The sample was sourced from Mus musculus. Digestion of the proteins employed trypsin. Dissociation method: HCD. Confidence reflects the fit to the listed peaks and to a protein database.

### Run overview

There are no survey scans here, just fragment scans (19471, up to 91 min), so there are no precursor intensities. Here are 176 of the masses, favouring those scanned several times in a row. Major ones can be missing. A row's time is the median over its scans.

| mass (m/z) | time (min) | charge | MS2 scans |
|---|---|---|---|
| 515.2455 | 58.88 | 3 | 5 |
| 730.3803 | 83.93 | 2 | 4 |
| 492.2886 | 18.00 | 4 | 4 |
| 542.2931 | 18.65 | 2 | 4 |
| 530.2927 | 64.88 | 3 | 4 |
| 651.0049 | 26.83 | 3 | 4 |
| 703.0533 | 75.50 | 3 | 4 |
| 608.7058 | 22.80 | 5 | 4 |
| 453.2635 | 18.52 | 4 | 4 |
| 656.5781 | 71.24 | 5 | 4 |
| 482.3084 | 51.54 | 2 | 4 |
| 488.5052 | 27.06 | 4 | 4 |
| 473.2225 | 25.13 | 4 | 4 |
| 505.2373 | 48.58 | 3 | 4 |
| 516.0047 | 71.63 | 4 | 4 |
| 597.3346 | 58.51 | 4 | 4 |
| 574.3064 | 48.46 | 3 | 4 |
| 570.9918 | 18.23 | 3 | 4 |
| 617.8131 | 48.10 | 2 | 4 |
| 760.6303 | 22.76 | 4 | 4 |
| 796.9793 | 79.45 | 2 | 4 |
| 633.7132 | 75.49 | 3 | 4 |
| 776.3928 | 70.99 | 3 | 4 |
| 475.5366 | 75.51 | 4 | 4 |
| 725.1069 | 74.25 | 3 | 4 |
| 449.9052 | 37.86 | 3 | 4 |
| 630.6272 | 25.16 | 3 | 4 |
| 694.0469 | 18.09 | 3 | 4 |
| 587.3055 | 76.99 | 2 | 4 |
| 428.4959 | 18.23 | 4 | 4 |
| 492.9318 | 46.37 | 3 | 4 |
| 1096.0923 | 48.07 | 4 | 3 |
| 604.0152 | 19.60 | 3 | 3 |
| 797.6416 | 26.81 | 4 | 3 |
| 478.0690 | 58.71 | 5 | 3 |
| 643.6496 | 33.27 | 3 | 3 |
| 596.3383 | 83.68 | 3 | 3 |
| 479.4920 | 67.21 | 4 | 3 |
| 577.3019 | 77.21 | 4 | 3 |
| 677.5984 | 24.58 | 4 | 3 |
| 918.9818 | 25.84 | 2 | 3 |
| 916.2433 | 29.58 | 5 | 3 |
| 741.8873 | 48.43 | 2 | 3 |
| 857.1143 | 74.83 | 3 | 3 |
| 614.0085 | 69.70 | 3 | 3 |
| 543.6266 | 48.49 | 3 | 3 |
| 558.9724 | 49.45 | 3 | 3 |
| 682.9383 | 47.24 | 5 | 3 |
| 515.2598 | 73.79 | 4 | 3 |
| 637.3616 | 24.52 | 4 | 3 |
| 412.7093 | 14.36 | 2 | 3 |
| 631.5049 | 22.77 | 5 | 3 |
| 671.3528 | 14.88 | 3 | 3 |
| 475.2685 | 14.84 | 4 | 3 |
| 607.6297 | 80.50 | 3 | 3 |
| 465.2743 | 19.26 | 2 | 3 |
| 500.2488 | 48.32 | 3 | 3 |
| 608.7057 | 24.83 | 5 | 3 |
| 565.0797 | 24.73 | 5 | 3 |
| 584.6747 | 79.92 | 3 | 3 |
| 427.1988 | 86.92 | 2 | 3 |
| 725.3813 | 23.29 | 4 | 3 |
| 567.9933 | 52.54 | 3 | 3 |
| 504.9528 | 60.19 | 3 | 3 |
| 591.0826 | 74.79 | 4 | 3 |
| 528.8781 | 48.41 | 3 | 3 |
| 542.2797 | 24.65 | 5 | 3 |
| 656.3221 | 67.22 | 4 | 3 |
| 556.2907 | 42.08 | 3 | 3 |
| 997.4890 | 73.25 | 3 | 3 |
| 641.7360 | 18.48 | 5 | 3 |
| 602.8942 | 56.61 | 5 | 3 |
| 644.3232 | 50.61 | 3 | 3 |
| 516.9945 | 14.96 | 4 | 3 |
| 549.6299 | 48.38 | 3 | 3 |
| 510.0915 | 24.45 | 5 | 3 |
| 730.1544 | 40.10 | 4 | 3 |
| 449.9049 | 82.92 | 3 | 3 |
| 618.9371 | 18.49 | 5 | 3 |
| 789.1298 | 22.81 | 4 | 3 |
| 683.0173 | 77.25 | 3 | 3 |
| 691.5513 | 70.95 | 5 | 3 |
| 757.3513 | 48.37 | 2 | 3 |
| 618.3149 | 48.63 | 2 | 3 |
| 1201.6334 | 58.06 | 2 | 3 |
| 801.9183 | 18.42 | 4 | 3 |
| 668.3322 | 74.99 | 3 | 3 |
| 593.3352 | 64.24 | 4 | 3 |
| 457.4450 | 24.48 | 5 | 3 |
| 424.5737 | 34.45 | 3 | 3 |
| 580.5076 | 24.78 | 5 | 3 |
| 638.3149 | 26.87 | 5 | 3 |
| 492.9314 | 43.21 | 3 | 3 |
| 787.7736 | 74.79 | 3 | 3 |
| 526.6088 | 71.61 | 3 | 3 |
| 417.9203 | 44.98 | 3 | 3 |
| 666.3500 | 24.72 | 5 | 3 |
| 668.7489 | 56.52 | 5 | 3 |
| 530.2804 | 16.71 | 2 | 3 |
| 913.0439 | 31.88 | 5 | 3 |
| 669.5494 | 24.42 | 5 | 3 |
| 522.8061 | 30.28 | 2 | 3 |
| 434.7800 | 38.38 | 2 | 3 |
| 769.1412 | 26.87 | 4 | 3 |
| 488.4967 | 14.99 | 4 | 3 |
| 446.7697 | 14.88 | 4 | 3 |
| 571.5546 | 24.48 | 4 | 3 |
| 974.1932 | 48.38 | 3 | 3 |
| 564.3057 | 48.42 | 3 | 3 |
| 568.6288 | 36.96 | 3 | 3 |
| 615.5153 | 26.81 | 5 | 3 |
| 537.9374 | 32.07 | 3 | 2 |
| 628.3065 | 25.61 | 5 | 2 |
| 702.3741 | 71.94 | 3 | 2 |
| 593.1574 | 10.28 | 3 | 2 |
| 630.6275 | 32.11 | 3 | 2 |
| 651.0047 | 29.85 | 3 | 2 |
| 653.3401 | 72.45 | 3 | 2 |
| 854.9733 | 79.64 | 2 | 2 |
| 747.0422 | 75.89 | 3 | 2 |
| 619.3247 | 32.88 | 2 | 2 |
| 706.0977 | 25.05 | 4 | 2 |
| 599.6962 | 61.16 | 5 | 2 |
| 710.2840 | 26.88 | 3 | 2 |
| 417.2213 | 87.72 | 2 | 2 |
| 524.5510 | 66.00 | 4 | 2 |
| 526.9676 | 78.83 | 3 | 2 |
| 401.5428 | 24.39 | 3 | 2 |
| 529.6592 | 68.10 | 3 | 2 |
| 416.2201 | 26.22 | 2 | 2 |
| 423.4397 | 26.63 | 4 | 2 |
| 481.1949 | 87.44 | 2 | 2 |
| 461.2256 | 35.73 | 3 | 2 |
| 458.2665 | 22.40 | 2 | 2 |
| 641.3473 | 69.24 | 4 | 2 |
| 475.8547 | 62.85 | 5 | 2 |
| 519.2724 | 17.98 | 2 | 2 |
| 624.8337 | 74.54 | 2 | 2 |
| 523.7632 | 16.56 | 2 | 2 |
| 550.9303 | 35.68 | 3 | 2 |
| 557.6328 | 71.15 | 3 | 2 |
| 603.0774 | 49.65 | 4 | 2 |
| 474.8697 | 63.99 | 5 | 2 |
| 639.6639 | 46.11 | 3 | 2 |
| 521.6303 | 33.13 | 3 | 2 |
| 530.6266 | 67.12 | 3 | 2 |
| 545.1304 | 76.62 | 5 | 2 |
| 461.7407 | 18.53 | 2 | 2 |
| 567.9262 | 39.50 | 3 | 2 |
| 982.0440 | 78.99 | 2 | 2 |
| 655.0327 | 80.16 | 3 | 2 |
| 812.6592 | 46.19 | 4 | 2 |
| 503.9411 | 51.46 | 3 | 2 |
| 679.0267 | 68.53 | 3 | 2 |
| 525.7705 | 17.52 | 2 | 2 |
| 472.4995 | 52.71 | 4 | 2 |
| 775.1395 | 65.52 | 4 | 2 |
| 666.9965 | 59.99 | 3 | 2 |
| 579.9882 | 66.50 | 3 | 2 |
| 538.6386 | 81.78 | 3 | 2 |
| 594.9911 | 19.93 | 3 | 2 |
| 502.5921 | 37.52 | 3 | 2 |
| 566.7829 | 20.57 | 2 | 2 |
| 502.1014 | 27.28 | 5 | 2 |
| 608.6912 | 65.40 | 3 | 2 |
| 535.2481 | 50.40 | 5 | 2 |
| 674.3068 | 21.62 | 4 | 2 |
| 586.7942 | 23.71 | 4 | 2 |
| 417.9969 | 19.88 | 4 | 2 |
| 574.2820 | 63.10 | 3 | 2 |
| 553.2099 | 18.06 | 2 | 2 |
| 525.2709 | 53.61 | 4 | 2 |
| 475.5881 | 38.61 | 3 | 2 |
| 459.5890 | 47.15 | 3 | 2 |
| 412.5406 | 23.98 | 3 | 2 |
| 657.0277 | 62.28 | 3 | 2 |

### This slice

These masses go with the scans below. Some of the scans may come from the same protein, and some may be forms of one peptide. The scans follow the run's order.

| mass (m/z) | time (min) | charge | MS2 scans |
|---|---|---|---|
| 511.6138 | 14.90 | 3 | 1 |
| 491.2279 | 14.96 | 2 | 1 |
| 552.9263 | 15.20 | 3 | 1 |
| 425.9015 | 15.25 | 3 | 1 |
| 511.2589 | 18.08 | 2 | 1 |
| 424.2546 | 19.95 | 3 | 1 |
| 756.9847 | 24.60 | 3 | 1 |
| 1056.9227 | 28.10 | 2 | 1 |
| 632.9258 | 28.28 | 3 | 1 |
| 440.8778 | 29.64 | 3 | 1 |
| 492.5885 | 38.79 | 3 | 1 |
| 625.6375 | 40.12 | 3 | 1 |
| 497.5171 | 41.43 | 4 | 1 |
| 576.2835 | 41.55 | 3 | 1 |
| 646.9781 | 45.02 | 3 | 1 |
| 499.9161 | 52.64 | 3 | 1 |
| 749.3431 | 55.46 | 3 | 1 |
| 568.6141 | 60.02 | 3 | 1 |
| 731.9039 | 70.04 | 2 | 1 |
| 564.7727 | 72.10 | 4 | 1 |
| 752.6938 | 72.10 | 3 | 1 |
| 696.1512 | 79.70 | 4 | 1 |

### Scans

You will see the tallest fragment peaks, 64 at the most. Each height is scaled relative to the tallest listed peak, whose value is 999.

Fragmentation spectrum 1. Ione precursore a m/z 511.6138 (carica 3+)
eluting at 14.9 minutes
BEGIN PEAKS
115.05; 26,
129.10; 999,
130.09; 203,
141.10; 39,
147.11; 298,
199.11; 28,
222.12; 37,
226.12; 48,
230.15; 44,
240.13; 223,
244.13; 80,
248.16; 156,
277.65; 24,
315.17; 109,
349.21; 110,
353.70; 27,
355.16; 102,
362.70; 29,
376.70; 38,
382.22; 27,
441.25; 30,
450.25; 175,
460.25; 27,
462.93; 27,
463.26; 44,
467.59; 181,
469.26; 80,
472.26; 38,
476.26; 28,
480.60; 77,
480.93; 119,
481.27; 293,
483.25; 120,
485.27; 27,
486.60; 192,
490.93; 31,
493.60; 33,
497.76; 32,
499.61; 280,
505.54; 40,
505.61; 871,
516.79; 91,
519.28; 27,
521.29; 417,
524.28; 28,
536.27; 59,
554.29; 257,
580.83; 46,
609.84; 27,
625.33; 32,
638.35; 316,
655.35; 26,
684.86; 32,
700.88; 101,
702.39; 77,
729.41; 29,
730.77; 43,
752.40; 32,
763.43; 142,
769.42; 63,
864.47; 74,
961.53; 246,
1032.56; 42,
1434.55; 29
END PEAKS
Fragment ions: y1 +K (147.11), y2 +T (248.16), y3 +T (349.21), y4 +T (450.25), y5 +A (521.29), y6 +K[GG] (763.43), y6++ (382.22), y7 +T (864.47), y8 +P (961.53), y8++ (481.27), y9 +A (1032.56), y9++ (516.79), y10++ +K (580.83), y11++ +D (638.35), y12++ +K (702.39), y1-H2O (129.10), y1-NH3 (130.09), y8-H2O++ (472.26), b2-H2O (240.13), b3-H2O (355.16), b4-H2O (483.25), b5-H2O (554.29), b5-H2O++ (277.65), b7-H2O (752.40), b7-H2O++ (376.70), b8-H2O++ (497.76), b12-H2O++ (684.86), a2 (230.15), parent-H2O+++ (505.61), int(PT) (199.11), int(KD) (244.13), int(DKA) (315.17), int(PTK[GG]) (441.25)
Best hit: EKDKAPTK[GG]ATTTK
Estimated probability: 99%
From: DNA (cytosine-5)-methyltransferase 1 (Dnmt1, P13864)

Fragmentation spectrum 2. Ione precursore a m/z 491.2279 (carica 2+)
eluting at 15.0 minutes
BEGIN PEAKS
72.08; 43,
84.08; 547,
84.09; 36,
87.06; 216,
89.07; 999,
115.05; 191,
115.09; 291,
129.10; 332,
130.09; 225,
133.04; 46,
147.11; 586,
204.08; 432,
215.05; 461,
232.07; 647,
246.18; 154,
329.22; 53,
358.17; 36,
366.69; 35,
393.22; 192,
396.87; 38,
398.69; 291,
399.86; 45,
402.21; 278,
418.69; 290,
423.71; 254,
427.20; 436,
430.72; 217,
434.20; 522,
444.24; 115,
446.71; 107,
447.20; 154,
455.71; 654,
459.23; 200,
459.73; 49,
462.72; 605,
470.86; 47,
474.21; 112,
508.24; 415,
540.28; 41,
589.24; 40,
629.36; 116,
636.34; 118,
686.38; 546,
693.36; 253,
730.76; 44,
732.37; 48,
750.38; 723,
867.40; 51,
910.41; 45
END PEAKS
Fragment ions: y1 +K (147.11), y2 +V (246.18), y3 +M[Oxidation] (393.22), y4 +D (508.24), y5 +K[GG] (750.38), y6 +C[Carbamidomethyl] (910.41), y6++ (455.71), b2 +AC[Carbamidomethyl] (232.07), b3 +K[GG] (474.21), b4 +D (589.24), y1-H2O (129.10), y1-NH3 (130.09), y3-CH4SO (329.22), y4-CH4SO (444.24), y5-CH4SO (686.38), y5-H2O (732.37), y5-H2O++ (366.69), y6-CH4SO++ (423.71), y6-H2O++ (446.71), y6-NH3++ (447.20), a2 (204.08), immonium V (72.08), immonium K-NH3 (84.08), immonium C(cam) (133.04)
Best hit: AC[Carbamidomethyl]K[GG]DM[Oxidation]VK
Estimated probability: 99%
From: DNA (cytosine-5)-methyltransferase 1 (Dnmt1, P13864)

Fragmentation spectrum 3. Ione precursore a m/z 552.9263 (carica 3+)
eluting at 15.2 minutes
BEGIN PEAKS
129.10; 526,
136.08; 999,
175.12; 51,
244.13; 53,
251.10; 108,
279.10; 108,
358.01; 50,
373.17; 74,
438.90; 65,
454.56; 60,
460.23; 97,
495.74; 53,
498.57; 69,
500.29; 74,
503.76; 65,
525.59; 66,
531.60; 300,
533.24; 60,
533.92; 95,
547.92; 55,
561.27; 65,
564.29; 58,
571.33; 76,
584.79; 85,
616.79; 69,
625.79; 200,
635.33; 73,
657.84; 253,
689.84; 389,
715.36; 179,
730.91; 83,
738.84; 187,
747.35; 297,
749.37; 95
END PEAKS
Fragment ions: y1 +R (175.12), y3 +M[Oxidation]K[GG] (564.29), y4 +A (635.33), y5 +N (749.37), y7++ +KE (503.76), y8++ +D (561.27), y9++ +E (625.79), y10++ +K (689.84), y10+++ (460.23), y11++ +D (747.35), y11+++ (498.57), b2 +YD (279.10), y3-CH4SO (500.29), y9-H2O++ (616.79), y10-CH4SO++ (657.84), y11-CH4SO++ (715.36), y11-NH3++ (738.84), a2 (251.10), parent-CH4SO+++ (531.60), int(DK) (244.13), int(DKE) (373.17), immonium Y (136.08)
Best hit: YDKEDKENAM[Oxidation]K[GG]R
Estimated probability: 95%
From: DNA (cytosine-5)-methyltransferase 1 (Dnmt1, P13864)

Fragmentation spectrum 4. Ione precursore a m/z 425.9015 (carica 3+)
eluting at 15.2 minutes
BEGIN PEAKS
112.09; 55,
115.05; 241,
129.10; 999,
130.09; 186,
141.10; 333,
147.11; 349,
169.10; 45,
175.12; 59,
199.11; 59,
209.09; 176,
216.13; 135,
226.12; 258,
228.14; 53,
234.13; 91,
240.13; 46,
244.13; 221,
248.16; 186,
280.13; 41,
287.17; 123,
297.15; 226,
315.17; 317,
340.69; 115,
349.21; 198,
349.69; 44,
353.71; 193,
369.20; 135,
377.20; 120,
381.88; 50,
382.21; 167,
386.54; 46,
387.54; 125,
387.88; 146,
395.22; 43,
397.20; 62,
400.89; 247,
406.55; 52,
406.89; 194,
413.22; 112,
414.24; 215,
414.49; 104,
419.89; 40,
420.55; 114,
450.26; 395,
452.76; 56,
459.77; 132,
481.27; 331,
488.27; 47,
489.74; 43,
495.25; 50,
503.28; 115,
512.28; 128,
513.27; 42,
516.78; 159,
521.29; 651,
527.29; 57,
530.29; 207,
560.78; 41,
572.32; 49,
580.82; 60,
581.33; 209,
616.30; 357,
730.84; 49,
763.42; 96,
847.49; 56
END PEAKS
Against scan 1, the neutral mass is about 257.14 Da lighter. Shared peaks include that scan's y1, y2, y3, y4, y5, y6++, y8++ and y9++.
Fragment ions: y1 +K (147.11), y2 +T (248.16), y3 +T (349.21), y4 +T (450.26), y5 +A (521.29), y6++ +K[GG] (382.21), y8++ +PT (481.27), y9++ +A (516.78), b2 +DK (244.13), b3 +A (315.17), b5 +PT (513.27), y1-H2O (129.10), y1-NH3 (130.09), y5-H2O (503.28), y10-NH3++ (572.32), b2-H2O (226.12), b3-H2O (297.15), b5-H2O (495.25), b6-H2O++ (369.20), a2 (216.13), a3 (287.17), parent-H2O+++ (419.89), int(AP-CO) (141.10), int(AP) (169.10), int(PT) (199.11), int(APTK[GG]) (512.28)
Best hit: DKAPTK[GG]ATTTK
Estimated probability: 99%
From: DNA (cytosine-5)-methyltransferase 1 (Dnmt1, P13864)

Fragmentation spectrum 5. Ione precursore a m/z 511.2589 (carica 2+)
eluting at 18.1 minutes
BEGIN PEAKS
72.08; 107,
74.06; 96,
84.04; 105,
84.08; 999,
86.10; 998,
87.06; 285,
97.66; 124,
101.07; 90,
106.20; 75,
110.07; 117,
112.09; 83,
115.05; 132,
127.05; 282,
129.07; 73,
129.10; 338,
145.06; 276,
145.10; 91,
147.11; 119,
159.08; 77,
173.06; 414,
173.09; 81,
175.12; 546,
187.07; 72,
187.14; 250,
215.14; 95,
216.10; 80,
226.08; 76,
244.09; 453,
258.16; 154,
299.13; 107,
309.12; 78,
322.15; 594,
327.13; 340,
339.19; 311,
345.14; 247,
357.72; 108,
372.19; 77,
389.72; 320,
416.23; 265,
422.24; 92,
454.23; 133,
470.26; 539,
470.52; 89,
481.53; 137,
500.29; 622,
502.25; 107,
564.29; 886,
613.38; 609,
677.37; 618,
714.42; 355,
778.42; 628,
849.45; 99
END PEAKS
Fragment ions: y1 +R (175.12), y2 +M[Oxidation] (322.15), y3 +K[GG] (564.29), y4 +L (677.37), y4++ (339.19), y5 +T (778.42), y5++ (389.72), y6 +A (849.45), b2 +GD (173.06), b3 +A (244.09), b4 +T (345.14), y2-CH4SO (258.16), y3-CH4SO (500.29), y4-CH4SO (613.38), y5-CH4SO++ (357.72), y6-H2O++ (416.23), b3-H2O (226.08), b4-H2O (327.13), a2 (145.06), a3 (216.10), parent-H2O++ (502.25), int(AT-CO) (145.10), int(DA-CO) (159.08), int(AT) (173.09), int(DA) (187.07), int(TL-CO) (187.14), int(TL) (215.14), immonium T (74.06), immonium L/I (86.10), immonium R-NH3 (112.09)
Best hit: GDATLK[GG]M[Oxidation]R
Estimated probability: 99%
From: Adenylate cyclase type 7 (Adcy7, P51829)

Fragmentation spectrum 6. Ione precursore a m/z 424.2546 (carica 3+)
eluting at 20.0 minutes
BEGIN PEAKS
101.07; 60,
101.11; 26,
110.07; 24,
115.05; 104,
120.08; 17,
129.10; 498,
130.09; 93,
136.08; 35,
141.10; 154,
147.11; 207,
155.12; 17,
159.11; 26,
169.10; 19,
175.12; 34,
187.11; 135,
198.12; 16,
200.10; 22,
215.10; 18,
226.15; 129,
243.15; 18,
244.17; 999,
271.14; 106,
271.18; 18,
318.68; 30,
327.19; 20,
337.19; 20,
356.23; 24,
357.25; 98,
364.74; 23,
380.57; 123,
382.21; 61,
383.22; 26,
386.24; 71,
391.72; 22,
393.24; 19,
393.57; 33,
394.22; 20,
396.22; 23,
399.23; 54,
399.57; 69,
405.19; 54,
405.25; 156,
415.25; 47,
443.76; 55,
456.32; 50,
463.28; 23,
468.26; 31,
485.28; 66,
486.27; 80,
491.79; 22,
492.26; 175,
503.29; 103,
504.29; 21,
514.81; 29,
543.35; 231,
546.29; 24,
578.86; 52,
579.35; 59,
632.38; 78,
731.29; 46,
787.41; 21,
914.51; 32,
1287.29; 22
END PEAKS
Fragment ions: y1 +K (147.11), y2 +P (244.17), y3 +I (357.25), y4 +V (456.32), y5 +S (543.35), y6++ +K[GG] (393.24), b3 +KAA (271.18), b4 +Q (399.23), b5 +S (486.27), b8 +K[GG]SV (914.51), y1-H2O (129.10), y1-NH3 (130.09), y2-H2O (226.15), y8-H2O++ (491.79), b4-NH3 (382.21), b5-H2O (468.26), a1 (101.11), int(SV-CO) (159.11), int(SV-H2O) (169.10), int(SV) (187.11), int(AQ) (200.10), int(AAQ) (271.14), immonium Q (101.07)
Best hit: KAAQSK[GG]SVIPK
Estimated probability: 99%
From: DNA (cytosine-5)-methyltransferase 1 (Dnmt1, P13864)

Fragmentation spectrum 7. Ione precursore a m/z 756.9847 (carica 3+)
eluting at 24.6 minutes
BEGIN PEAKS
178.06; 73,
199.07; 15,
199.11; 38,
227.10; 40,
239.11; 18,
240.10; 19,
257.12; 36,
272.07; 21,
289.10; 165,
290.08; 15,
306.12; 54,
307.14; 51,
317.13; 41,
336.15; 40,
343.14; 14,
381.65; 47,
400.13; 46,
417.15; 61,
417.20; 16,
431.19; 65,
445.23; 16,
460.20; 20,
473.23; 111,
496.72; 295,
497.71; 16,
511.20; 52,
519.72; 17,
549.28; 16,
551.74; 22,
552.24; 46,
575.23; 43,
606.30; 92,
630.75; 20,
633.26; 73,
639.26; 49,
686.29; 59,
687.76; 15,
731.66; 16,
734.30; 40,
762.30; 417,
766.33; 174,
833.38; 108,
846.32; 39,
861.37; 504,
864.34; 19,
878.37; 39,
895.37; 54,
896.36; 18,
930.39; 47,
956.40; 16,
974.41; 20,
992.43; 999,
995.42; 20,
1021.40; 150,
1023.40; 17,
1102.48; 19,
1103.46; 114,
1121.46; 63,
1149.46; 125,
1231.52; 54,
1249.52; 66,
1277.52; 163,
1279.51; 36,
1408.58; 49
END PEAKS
Fragment ions: y2 +C[Carbamidomethyl]K (307.14), y3 +K[GG] (549.28), y4 +G (606.30), y5 +C[Carbamidomethyl] (766.33), y6 +E (895.37), y7 +P (992.43), y7++ (496.72), y10 +C[Carbamidomethyl]QQ (1408.58), b2 +RC[Carbamidomethyl] (317.13), b4 +GV (473.23), b5 +C[Carbamidomethyl] (633.26), b6 +E (762.30), b6++ (381.65), b7 +V (861.37), b7++ (431.19), b8 +C[Carbamidomethyl] (1021.40), b8++ (511.20), b9 +Q (1149.46), b9++ (575.23), b10 +Q (1277.52), b10++ (639.26), y7-H2O (974.41), y8-H2O (1102.48), y8-NH3 (1103.46), y8-H2O++ (551.74), y8-NH3++ (552.24), y9-NH3 (1231.52), b10-NH3++ (630.75), a4 (445.23), a6 (734.30), a7 (833.38), a9 (1121.46), a10 (1249.52), int(PE-CO) (199.11), int(PE) (227.10), int(QQ) (257.12), int(C[Carbamidomethyl]E-H2O) (272.07), int(C[Carbamidomethyl]Q) (289.10), int(C[Carbamidomethyl]E) (290.08), int(C[Carbamidomethyl]QQ) (417.15), int(C[Carbamidomethyl]GK[GG]) (460.20), int(PEC[Carbamidomethyl]GK[GG]) (686.29), int(PEC[Carbamidomethyl]GK[GG]C[Carbamidomethyl]) (846.32)
Best hit: RC[Carbamidomethyl]GVC[Carbamidomethyl]EVC[Carbamidomethyl]QQPEC[Carbamidomethyl]GK[GG]C[Carbamidomethyl]K
Estimated probability: 99%
From: DNA (cytosine-5)-methyltransferase 1 (Dnmt1, P13864)

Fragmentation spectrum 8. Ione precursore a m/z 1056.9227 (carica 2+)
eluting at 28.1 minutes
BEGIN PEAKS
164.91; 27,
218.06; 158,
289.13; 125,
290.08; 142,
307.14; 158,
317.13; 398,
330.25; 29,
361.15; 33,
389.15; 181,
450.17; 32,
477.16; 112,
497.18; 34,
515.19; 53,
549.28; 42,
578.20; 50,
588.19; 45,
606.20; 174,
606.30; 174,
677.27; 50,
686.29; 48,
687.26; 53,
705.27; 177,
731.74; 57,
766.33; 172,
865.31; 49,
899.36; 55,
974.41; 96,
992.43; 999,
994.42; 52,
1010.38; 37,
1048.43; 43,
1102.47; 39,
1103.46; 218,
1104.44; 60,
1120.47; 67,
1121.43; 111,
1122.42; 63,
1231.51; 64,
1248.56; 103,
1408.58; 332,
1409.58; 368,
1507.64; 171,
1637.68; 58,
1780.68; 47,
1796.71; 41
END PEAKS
Relative to scan 7, this peptide measures about 156.10 Da lighter. The peaks in common include scan 7's y2, y3, y4, y5, y7 and y10. Moved by the same mass: that scan's b4 to 317.13 (b3 here), b5 to 477.16 (b4 here), b6 to 606.20 (b5 here), b7 to 705.27 (b6 here), b8 to 865.31 (b7 here).
Fragment ions: y2 +C[Carbamidomethyl]K (307.14), y3 +K[GG] (549.28), y4 +G (606.30), y5 +C[Carbamidomethyl] (766.33), y7 +PE (992.43), y8 +Q (1120.47), y9 +Q (1248.56), y10 +C[Carbamidomethyl] (1408.58), y11 +V (1507.64), y13 +C[Carbamidomethyl]E (1796.71), b2 +C[Carbamidomethyl]G (218.06), b3 +V (317.13), b4 +C[Carbamidomethyl] (477.16), b5 +E (606.20), b6 +V (705.27), b7 +C[Carbamidomethyl] (865.31), b9 +QQ (1121.43), y7-H2O (974.41), y8-H2O (1102.47), y8-NH3 (1103.46), y9-NH3 (1231.51), b5-H2O (588.19), b6-H2O (687.26), a3 (289.13), a5 (578.20), a6 (677.27), int(C[Carbamidomethyl]E) (290.08), int(VC[Carbamidomethyl]E) (389.15), int(QPEC[Carbamidomethyl]) (515.19), int(PEC[Carbamidomethyl]GK[GG]) (686.29), y10 13C (1409.58)
Best hit: C[Carbamidomethyl]GVC[Carbamidomethyl]EVC[Carbamidomethyl]QQPEC[Carbamidomethyl]GK[GG]C[Carbamidomethyl]K
Estimated probability: 99%
From: DNA (cytosine-5)-methyltransferase 1 (Dnmt1, P13864)

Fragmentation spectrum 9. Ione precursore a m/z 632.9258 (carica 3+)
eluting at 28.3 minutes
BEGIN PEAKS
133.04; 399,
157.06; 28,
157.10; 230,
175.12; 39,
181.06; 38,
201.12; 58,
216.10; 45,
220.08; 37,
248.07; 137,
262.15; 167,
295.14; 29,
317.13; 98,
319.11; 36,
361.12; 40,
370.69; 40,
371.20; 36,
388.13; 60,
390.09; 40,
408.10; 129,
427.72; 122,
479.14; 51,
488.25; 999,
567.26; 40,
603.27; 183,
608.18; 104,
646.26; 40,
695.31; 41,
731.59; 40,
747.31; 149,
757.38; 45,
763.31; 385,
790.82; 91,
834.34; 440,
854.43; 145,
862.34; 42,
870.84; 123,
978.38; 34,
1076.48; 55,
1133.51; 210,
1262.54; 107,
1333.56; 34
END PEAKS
Fragment ions: y1 +R (175.12), y2 +S (262.15), y4 +PE (488.25), y5 +D (603.27), y6 +C[Carbamidomethyl] (763.31), y7 +A (834.34), y8 +K[GG] (1076.48), y9 +G (1133.51), y9++ (567.26), y10 +E (1262.54), y11 +A (1333.56), y12++ +C[Carbamidomethyl] (747.31), y13++ +S (790.82), y14++ +C[Carbamidomethyl] (870.84), b2 +GV (157.10), b3 +C[Carbamidomethyl] (317.13), int(C[Carbamidomethyl]S-CO) (220.08), int(C[Carbamidomethyl]S) (248.07), int(SC[Carbamidomethyl]A) (319.11), int(C[Carbamidomethyl]AE) (361.12), int(GK[GG]A) (371.20), int(C[Carbamidomethyl]SC[Carbamidomethyl]-H2O) (390.09), int(C[Carbamidomethyl]SC[Carbamidomethyl]) (408.10), int(C[Carbamidomethyl]SC[Carbamidomethyl]A) (479.14), immonium C(cam) (133.04)
Best hit: GVC[Carbamidomethyl]SC[Carbamidomethyl]AEGK[GG]AC[Carbamidomethyl]DPESR
Estimated probability: 99%
From: DNA (cytosine-5)-methyltransferase 1 (Dnmt1, P13864)

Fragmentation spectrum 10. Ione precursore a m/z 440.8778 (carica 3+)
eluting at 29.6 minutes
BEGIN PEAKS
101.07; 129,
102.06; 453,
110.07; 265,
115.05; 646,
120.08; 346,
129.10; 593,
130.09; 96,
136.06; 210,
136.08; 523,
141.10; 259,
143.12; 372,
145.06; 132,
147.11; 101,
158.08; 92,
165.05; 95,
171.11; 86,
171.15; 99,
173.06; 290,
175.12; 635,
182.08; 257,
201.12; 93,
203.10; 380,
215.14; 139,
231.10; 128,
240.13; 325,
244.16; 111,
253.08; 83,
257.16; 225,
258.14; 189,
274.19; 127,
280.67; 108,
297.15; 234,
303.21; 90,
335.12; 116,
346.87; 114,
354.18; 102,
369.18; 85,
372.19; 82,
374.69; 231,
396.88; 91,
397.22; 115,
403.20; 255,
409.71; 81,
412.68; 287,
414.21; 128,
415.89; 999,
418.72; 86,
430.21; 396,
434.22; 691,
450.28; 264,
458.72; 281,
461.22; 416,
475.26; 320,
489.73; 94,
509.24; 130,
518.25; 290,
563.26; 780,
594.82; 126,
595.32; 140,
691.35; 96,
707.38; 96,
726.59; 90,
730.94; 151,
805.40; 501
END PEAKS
Fragment ions: y1 +R (175.12), y2 +V (274.19), y3 +C[Carbamidomethyl] (434.22), y4 +E (563.26), y5 +K[GG] (805.40), y5++ (403.20), y7++ +TE (518.25), b2 +DG (173.06), y2-NH3 (257.16), y6-H2O++ (458.72), y7-H2O++ (509.24), b4-H2O (369.18), a2 (145.06), a3 (258.14), immonium E (102.06)
Best hit: DGLTEK[GG]EC[Carbamidomethyl]VR
Estimated probability: 99%
From: DNA (cytosine-5)-methyltransferase 1 (Dnmt1, P13864)

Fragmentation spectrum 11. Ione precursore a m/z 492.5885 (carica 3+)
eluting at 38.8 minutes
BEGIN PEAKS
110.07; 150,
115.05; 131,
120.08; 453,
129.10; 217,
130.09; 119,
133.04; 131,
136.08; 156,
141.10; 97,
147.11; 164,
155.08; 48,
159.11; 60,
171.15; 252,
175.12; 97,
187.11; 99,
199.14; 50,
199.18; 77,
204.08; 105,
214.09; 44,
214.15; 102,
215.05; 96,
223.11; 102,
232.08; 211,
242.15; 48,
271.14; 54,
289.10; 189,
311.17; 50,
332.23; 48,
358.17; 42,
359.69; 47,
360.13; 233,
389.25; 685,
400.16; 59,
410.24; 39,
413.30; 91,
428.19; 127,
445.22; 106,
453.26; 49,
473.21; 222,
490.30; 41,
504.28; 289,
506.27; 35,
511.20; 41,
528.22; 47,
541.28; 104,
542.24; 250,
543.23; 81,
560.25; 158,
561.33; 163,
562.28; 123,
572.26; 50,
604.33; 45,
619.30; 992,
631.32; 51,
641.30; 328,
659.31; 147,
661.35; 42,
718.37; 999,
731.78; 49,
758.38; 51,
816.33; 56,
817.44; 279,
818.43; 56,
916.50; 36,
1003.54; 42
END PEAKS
Fragment ions: y1 +K (147.11), y2 +K[GG] (389.25), y3 +D (504.28), y4 +D (619.30), y5 +V (718.37), y5++ (359.69), y6 +V (817.44), y7 +V (916.50), y8 +S (1003.54), b2 +AC[Carbamidomethyl] (232.08), b3 +Q (360.13), b4 +L (473.21), b5 +S (560.25), b6 +V (659.31), b7 +V (758.38), y1-H2O (129.10), y1-NH3 (130.09), b5-H2O (542.24), b6-H2O (641.30), a2 (204.08), a4 (445.22), int(SV-CO) (159.11), int(VV-CO) (171.15), int(SV) (187.11), int(VV) (199.14), int(QL-CO) (214.15), int(QL) (242.15), int(C[Carbamidomethyl]Q) (289.10), int(DK[GG]) (358.17), int(VDDK[GG]) (572.26), immonium C(cam) (133.04)
Best hit: AC[Carbamidomethyl]QLSVVVDDK[GG]K
Estimated probability: 99%
From: DNA (cytosine-5)-methyltransferase 1 (Dnmt1, P13864)

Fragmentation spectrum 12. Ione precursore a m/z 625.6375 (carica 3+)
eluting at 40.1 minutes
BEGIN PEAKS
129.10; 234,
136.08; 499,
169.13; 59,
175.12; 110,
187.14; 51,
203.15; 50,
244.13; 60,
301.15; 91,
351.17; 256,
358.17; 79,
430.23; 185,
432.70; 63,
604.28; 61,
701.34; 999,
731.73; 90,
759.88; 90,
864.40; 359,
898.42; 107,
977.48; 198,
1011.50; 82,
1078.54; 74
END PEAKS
Fragment ions: y1 +R (175.12), y4 +EHY (604.28), y5 +P (701.34), y5++ (351.17), y6 +Y (864.40), y6++ (432.70), y7 +L (977.48), b2 +K[GG]D (358.17), b7 (898.42), b8 +L (1011.50), immonium Y (136.08)
Best hit: K[GG]DPVNETLYPEHYR
Estimated probability: 99%
From: DNA (cytosine-5)-methyltransferase 1 (Dnmt1, P13864)

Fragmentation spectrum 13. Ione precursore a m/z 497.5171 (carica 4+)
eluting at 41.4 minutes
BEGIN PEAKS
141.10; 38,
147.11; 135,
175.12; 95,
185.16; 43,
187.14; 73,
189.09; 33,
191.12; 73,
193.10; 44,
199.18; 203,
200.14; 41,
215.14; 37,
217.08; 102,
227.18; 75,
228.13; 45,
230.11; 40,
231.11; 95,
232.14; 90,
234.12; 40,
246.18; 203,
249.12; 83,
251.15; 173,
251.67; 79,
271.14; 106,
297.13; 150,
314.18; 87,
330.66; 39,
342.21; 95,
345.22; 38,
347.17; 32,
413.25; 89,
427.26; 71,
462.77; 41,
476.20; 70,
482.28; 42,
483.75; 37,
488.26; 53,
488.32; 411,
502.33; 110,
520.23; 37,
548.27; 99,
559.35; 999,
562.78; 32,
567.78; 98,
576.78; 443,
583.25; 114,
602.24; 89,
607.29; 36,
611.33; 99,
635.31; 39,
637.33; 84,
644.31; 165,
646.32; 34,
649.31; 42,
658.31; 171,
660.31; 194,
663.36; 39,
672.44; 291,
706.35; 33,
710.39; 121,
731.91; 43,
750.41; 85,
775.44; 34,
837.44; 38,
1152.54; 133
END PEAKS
Fragment ions: y1 +K (147.11), y2 +V (246.18), y3 +K[GG] (488.32), y4 +A (559.35), y5 +L (672.44), b2 +LH (251.15), b5 +KEE (637.33), b6 +L (750.41), b7 +S (837.44), b8++ +E (483.75), b9++ +E (548.27), b10 +G (1152.54), b10++ (576.78), b11++ +Y (658.31), b10-H2O++ (567.78), b11-H2O++ (649.31), int(SE-CO) (189.09), int(SE) (217.08), int(AK[GG]) (314.18), int(K[GG]V) (342.21), int(AK[GG]V) (413.25), int(LAK[GG]) (427.26)
Best hit: LHKEELSEEGYLAK[GG]VK
Estimated probability: 99%
From: DNA (cytosine-5)-methyltransferase 1 (Dnmt1, P13864)

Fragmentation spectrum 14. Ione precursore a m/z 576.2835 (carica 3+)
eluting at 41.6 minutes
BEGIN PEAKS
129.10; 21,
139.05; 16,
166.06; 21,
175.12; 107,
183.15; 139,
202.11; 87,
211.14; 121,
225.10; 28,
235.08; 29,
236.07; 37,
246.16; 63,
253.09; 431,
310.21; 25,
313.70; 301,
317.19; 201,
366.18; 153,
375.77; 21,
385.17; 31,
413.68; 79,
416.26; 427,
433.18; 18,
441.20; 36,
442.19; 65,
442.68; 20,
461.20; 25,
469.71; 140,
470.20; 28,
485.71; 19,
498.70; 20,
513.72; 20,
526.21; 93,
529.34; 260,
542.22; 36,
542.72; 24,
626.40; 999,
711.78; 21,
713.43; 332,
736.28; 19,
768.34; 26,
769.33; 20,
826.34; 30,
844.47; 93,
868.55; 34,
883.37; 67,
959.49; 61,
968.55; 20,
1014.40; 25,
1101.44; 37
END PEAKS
Fragment ions: y1 +R (175.12), y2 +A (246.16), y3 +A (317.19), y4 +V (416.26), y5 +L (529.34), y6 +P (626.40), y6++ (313.70), y7 +S (713.43), y8 +M (844.47), y9 +D (959.49), b2 +DH (253.09), b3 +I (366.18), b4 +C[Carbamidomethyl] (526.21), b5 +K[GG] (768.34), b6 +D (883.37), b6++ (442.19), b7 +M (1014.40), b8 +S (1101.44), b2-H2O (235.08), b6-H2O++ (433.18), b7-H2O++ (498.70), b8-H2O++ (542.22), a2 (225.10), int(PL-CO) (183.15), int(PL) (211.14), int(PLV) (310.21)
Best hit: DHIC[Carbamidomethyl]K[GG]DMSPLVAAR
Estimated probability: 99%
From: DNA (cytosine-5)-methyltransferase 1 (Dnmt1, P13864)

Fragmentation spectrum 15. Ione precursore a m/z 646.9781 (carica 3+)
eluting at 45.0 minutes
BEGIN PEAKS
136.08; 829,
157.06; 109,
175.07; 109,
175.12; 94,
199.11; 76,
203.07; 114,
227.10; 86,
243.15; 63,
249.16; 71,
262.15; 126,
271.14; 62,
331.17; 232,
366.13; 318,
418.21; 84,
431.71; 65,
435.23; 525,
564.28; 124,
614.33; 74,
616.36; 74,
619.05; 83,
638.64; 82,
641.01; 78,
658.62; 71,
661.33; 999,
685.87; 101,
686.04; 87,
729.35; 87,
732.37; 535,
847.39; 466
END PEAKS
Fragment ions: y1 +R (175.12), y3 +PY (435.23), y4 +E (564.28), y5 +P (661.33), y5++ (331.17), y6 +A (732.37), y7 +D (847.39), b2 +SD (203.07), b3 +Y (366.13), y3-NH3 (418.21), a2 (175.07), int(PE-CO) (199.11), int(PE) (227.10), immonium Y (136.08)
Best hit: SDYIK[GG]GSNLDAPEPYR
Estimated probability: 99%
From: DNA (cytosine-5)-methyltransferase 1 (Dnmt1, P13864)

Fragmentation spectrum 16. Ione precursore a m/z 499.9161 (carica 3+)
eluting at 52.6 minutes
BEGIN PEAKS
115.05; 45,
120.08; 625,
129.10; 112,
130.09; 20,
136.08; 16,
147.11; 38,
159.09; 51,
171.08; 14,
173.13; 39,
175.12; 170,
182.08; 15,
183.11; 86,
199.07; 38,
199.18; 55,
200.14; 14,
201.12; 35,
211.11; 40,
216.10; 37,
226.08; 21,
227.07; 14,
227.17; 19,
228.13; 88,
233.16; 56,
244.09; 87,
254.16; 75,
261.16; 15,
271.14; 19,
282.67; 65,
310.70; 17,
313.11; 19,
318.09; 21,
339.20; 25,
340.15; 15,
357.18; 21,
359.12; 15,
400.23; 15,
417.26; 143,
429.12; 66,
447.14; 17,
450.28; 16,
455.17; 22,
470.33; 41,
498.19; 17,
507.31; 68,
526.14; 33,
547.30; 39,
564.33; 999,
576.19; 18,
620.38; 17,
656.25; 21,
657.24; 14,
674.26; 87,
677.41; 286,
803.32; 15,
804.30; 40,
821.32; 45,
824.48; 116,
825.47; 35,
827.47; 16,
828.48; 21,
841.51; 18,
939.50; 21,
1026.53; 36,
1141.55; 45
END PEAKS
Fragment ions: y1 +R (175.12), y2 +K[GG] (417.26), y3 +F (564.33), y3++ (282.67), y4 +I (677.41), y4++ (339.20), y5 +F (824.48), y6 +D (939.50), y7 +S (1026.53), y8 +D (1141.55), b2 +LN (228.13), b3 +E (357.18), b6 +DSD (674.26), b7 +F (821.32), y2-NH3 (400.23), y3-NH3 (547.30), b2-NH3 (211.11), b3-NH3 (340.15), b4-NH3 (455.17), b6-H2O (656.25), b6-NH3 (657.24), b7-H2O (803.32), b7-NH3 (804.30), a2 (200.14), int(NE-CO) (216.10), int(NE-H2O) (226.08), int(FI-CO) (233.16), int(NE) (244.09), int(FI) (261.16), int(DSD) (318.09), int(NED) (359.12), int(EDSD) (447.14), immonium F (120.08)
Best hit: LNEDSDFIFK[GG]R
Estimated probability: 99%
From: Myocyte-specific enhancer factor 2A (Mef2a, Q60929)

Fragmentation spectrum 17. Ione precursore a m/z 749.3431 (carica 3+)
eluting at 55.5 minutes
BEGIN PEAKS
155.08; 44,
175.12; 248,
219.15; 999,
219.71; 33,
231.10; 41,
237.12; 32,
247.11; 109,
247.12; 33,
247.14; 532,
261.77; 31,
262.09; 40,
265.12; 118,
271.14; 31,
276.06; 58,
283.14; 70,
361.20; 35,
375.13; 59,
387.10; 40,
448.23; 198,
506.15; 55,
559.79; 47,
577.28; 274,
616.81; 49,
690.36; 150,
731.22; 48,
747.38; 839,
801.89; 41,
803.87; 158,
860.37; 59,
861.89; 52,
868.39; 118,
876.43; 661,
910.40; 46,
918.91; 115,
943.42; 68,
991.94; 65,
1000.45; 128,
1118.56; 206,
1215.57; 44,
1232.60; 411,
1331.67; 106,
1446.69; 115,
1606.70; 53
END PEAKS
Fragment ions: y1 +R (175.12), y3 +C[Carbamidomethyl]L (448.23), y4 +E (577.28), y5 +L (690.36), y6 +G (747.38), y7 +E (876.43), y8 +K[GG] (1118.56), y8++ (559.79), y9 +N (1232.60), y9++ (616.81), y10 +V (1331.67), y11 +D (1446.69), y12++ +C[Carbamidomethyl] (803.87), y13++ +E (868.39), y14++ +T (918.91), y15++ +Y (1000.45), b2 +VF (247.14), y9-NH3 (1215.57), y14-NH3++ (910.40), y15-NH3++ (991.94), a2 (219.15), int(TE) (231.10), int(YT-CO) (237.12), int(YT-H2O) (247.11), int(YT) (265.12), int(C[Carbamidomethyl]D) (276.06), int(C[Carbamidomethyl]DV) (375.13)
Best hit: VFYTEC[Carbamidomethyl]DVNK[GG]EGLEC[Carbamidomethyl]LR
Estimated probability: 99%
From: Adenylate cyclase type 7 (Adcy7, P51829)

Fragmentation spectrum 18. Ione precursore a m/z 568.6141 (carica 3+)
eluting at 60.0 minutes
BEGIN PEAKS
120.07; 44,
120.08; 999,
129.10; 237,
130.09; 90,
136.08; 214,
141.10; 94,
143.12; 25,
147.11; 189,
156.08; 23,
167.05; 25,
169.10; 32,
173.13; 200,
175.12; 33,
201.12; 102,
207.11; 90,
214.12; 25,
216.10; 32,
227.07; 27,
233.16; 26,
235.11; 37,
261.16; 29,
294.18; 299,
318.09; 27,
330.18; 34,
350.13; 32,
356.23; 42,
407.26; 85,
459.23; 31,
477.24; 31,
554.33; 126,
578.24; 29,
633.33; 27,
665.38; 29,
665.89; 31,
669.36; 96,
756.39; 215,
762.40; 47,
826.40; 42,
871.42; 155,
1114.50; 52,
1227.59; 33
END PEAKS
Fragment ions: y1 +K (147.11), y2 +F (294.18), y3 +I (407.26), y4 +F (554.33), y5 +D (669.36), y6 +S (756.39), y7 +D (871.42), y9 +NE (1114.50), y10 +L (1227.59), b2 +FS (235.11), b3 +K[GG] (477.24), y1-H2O (129.10), y1-NH3 (130.09), b3-H2O (459.23), a2 (207.11), int(FI-CO) (233.16), int(FI) (261.16), int(DSD) (318.09), int(SK[GG]) (330.18), int(SDF) (350.13), int(K[GG]L) (356.23), immonium F (120.08)
Best hit: FSK[GG]LNEDSDFIFK
Estimated probability: 99%
From: Myocyte-specific enhancer factor 2A (Mef2a, Q60929)

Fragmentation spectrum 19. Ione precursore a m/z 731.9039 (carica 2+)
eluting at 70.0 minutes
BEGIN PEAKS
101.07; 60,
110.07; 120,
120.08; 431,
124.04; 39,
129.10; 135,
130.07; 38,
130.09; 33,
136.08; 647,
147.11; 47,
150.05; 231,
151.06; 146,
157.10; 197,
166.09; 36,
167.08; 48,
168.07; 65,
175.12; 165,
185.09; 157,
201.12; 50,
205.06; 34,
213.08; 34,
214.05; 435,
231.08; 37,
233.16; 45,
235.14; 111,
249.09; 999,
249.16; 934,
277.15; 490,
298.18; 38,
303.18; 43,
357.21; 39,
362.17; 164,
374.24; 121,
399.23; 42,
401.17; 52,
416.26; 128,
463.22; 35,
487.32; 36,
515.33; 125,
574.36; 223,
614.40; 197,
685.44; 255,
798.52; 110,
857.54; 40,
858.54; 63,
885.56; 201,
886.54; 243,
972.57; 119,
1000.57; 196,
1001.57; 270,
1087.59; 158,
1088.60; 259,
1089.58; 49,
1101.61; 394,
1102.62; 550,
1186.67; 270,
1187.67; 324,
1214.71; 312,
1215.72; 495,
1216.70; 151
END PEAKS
Fragment ions: y1 +R (175.12), y2 +Q (303.18), y3 +L (416.26), y4 +V (515.33), y5 +V (614.40), y6 +A (685.44), y7 +L (798.52), y8 +S (885.56), y9 +D (1000.57), y10 +T (1101.61), y11 +I (1214.71), b2 +TM[Oxidation] (249.09), b3 +I (362.17), b4 +T (463.22), y3-NH3 (399.23), b2-CH4SO (185.09), b2-H2O (231.08), b3-CH4SO (298.18), immonium Q (101.07)
Best hit: TM[Oxidation]ITDSLAVVLQR
Estimated probability: 90%
From: Beta-galactosidase (lacZ, P00722, Escherichia coli)

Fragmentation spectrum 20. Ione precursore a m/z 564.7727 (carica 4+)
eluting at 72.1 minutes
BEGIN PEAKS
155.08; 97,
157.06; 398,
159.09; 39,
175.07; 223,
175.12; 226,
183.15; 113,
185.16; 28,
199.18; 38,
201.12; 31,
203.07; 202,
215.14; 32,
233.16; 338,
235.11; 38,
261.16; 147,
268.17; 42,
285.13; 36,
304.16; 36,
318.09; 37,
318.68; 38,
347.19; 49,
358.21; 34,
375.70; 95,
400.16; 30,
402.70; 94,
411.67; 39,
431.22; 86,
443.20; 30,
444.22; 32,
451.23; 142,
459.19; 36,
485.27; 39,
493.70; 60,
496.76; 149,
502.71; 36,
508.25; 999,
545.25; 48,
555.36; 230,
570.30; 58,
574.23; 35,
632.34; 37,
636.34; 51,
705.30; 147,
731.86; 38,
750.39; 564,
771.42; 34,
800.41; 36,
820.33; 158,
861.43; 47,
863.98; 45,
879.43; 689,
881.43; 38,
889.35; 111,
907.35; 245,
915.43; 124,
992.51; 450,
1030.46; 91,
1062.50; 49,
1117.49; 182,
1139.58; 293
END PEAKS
Fragment ions: y1 +R (175.12), y2 +E (304.16), y3 +F (451.23), y4 +G (508.25), y5 +K[GG] (750.39), y5++ (375.70), y6 +E (879.43), y7 +L (992.51), y7++ (496.76), y8 +F (1139.58), y8++ (570.30), b2 +SD (203.07), b3 +D (318.09), b8 (907.35), b9++ +P (502.71), b10 +I (1117.49), y6-H2O (861.43), y6-H2O++ (431.22), b8-H2O (889.35), b9-H2O++ (493.70), a2 (175.07), int(GP) (155.08), int(IF-CO) (233.16), int(IF) (261.16), int(GPI) (268.17), int(FH) (285.13), int(PIF) (358.21), int(DFH) (400.16), int(HTFG) (443.20), int(LEK[GG]) (485.27), int(FLEK[GG]) (632.34)
Best hit: SDDFHTFGPIFLEK[GG]GFER
Estimated probability: 99%
From: Adenylate cyclase type 7 (Adcy7, P51829)

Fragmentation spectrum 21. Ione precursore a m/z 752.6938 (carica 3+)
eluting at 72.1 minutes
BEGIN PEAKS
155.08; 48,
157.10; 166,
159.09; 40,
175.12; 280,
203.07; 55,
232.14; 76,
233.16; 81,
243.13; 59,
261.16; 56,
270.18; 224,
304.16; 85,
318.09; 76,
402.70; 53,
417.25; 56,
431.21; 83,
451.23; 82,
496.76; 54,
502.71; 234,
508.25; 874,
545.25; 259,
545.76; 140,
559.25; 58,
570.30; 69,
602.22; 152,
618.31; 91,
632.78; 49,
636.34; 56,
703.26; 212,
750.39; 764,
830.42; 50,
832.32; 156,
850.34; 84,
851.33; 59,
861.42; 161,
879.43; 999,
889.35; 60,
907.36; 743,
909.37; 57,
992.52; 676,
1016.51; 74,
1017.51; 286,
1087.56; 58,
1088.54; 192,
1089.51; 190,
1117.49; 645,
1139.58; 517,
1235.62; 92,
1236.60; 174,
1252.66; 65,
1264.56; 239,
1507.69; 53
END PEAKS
The same neutral mass as scan 20, at another charge and at about the same time. Recurring here: that scan's y3, y4, y5, y6, y7, y7++, y8 and y8++.
Fragment ions: y1 +R (175.12), y2 +E (304.16), y3 +F (451.23), y4 +G (508.25), y5 +K[GG] (750.39), y6 +E (879.43), y7 +L (992.52), y7++ (496.76), y8 +F (1139.58), y8++ (570.30), y9 +I (1252.66), b2 +SD (203.07), b3 +D (318.09), b5 +FH (602.22), b6 +T (703.26), b7 +F (850.34), b8 +G (907.36), b9++ +P (502.71), b10 +I (1117.49), b10++ (559.25), b11 +F (1264.56), b11++ (632.78), y6-H2O (861.42), y6-H2O++ (431.21), b7-H2O (832.32), b8-H2O (889.35), int(GP) (155.08), int(IF-CO) (233.16), int(LE) (243.13), int(IF) (261.16)
Best hit: SDDFHTFGPIFLEK[GG]GFER
Estimated probability: 99%
From: Adenylate cyclase type 7 (Adcy7, P51829)

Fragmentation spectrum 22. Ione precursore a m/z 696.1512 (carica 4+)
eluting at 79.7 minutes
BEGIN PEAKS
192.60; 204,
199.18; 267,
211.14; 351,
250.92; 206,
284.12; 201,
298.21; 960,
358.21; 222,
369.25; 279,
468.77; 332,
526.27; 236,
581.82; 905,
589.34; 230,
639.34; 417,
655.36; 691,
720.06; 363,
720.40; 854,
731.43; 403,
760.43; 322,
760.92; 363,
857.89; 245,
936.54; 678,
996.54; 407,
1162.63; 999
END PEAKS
Fragment ions: y5 (589.34), y8 +PLH (936.54), y8++ (468.77), y10 +PE (1162.63), y10++ (581.82), y11++ +F (655.36), y13++ +PL (760.43), y18+++ (720.06), b3 +AII (298.21), int(LP) (211.14), int(PGE) (284.12), int(PLF) (358.21), int(ILAA) (369.25), int(PGEK[GG]L) (639.34), y18+++ 13C (720.40)
Best hit: AIILAAAPGEK[GG]LPLFPEPLHVFAPR
Estimated probability: 90%
From: DNA (cytosine-5)-methyltransferase 1 (Dnmt1, P13864)

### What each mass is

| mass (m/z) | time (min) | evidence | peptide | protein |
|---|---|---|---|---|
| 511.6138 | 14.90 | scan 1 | EKDKAPTK[GG]ATTTK | Dnmt1 |
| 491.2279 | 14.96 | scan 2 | AC[Carbamidomethyl]K[GG]DM[Oxidation]VK | Dnmt1 |
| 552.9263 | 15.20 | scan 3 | YDKEDKENAM[Oxidation]K[GG]R | Dnmt1 |
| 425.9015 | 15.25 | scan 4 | DKAPTK[GG]ATTTK | Dnmt1 |
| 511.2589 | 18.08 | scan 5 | GDATLK[GG]M[Oxidation]R | Adcy7 |
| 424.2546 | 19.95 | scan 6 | KAAQSK[GG]SVIPK | Dnmt1 |
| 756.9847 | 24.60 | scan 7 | RC[Carbamidomethyl]GVC[Carbamidomethyl]EVC[Carbamidomethyl]QQPEC[Carbamidomethyl]GK[GG]C[Carbamidomethyl]K | Dnmt1 |
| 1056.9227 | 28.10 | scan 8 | C[Carbamidomethyl]GVC[Carbamidomethyl]EVC[Carbamidomethyl]QQPEC[Carbamidomethyl]GK[GG]C[Carbamidomethyl]K | Dnmt1 |
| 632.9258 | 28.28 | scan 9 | GVC[Carbamidomethyl]SC[Carbamidomethyl]AEGK[GG]AC[Carbamidomethyl]DPESR | Dnmt1 |
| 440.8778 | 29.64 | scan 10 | DGLTEK[GG]EC[Carbamidomethyl]VR | Dnmt1 |
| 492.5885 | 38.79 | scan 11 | AC[Carbamidomethyl]QLSVVVDDK[GG]K | Dnmt1 |
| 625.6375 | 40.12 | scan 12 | K[GG]DPVNETLYPEHYR | Dnmt1 |
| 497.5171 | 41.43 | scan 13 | LHKEELSEEGYLAK[GG]VK | Dnmt1 |
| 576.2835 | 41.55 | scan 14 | DHIC[Carbamidomethyl]K[GG]DMSPLVAAR | Dnmt1 |
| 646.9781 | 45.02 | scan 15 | SDYIK[GG]GSNLDAPEPYR | Dnmt1 |
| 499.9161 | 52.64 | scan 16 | LNEDSDFIFK[GG]R | Mef2a |
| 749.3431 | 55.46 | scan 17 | VFYTEC[Carbamidomethyl]DVNK[GG]EGLEC[Carbamidomethyl]LR | Adcy7 |
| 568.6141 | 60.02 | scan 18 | FSK[GG]LNEDSDFIFK | Mef2a |
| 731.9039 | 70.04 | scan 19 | TM[Oxidation]ITDSLAVVLQR | lacZ |
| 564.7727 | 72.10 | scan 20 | SDDFHTFGPIFLEK[GG]GFER | Adcy7 |
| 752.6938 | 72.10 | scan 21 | SDDFHTFGPIFLEK[GG]GFER | Adcy7 |
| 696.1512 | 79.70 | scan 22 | AIILAAAPGEK[GG]LPLFPEPLHVFAPR | Dnmt1 |

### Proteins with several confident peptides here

- Scans 1, 2, 3, 4, 6, 7, 8, 9, 10, 11, 12, 13, 14, 15 and 22: 15 peptides of DNA (cytosine-5)-methyltransferase 1 (Dnmt1, P13864). These scans cover residues 34-43, 68-83, 343-353, 613-625, 642-653, 655-678, 965-978, 981-996, 1316-1352, 1414-1427 and 1477-1492 of its 1620 residues.
- Scans 5, 17, 20 and 21: 3 peptides of Adenylate cyclase type 7 (Adcy7, P51829). These scans cover residues 474-481, 567-584 and 909-925 of its 1099 residues.
- Scans 16 and 18: 2 peptides of Myocyte-specific enhancer factor 2A (Mef2a, Q60929). These scans cover residues 115-128 of its 498 residues.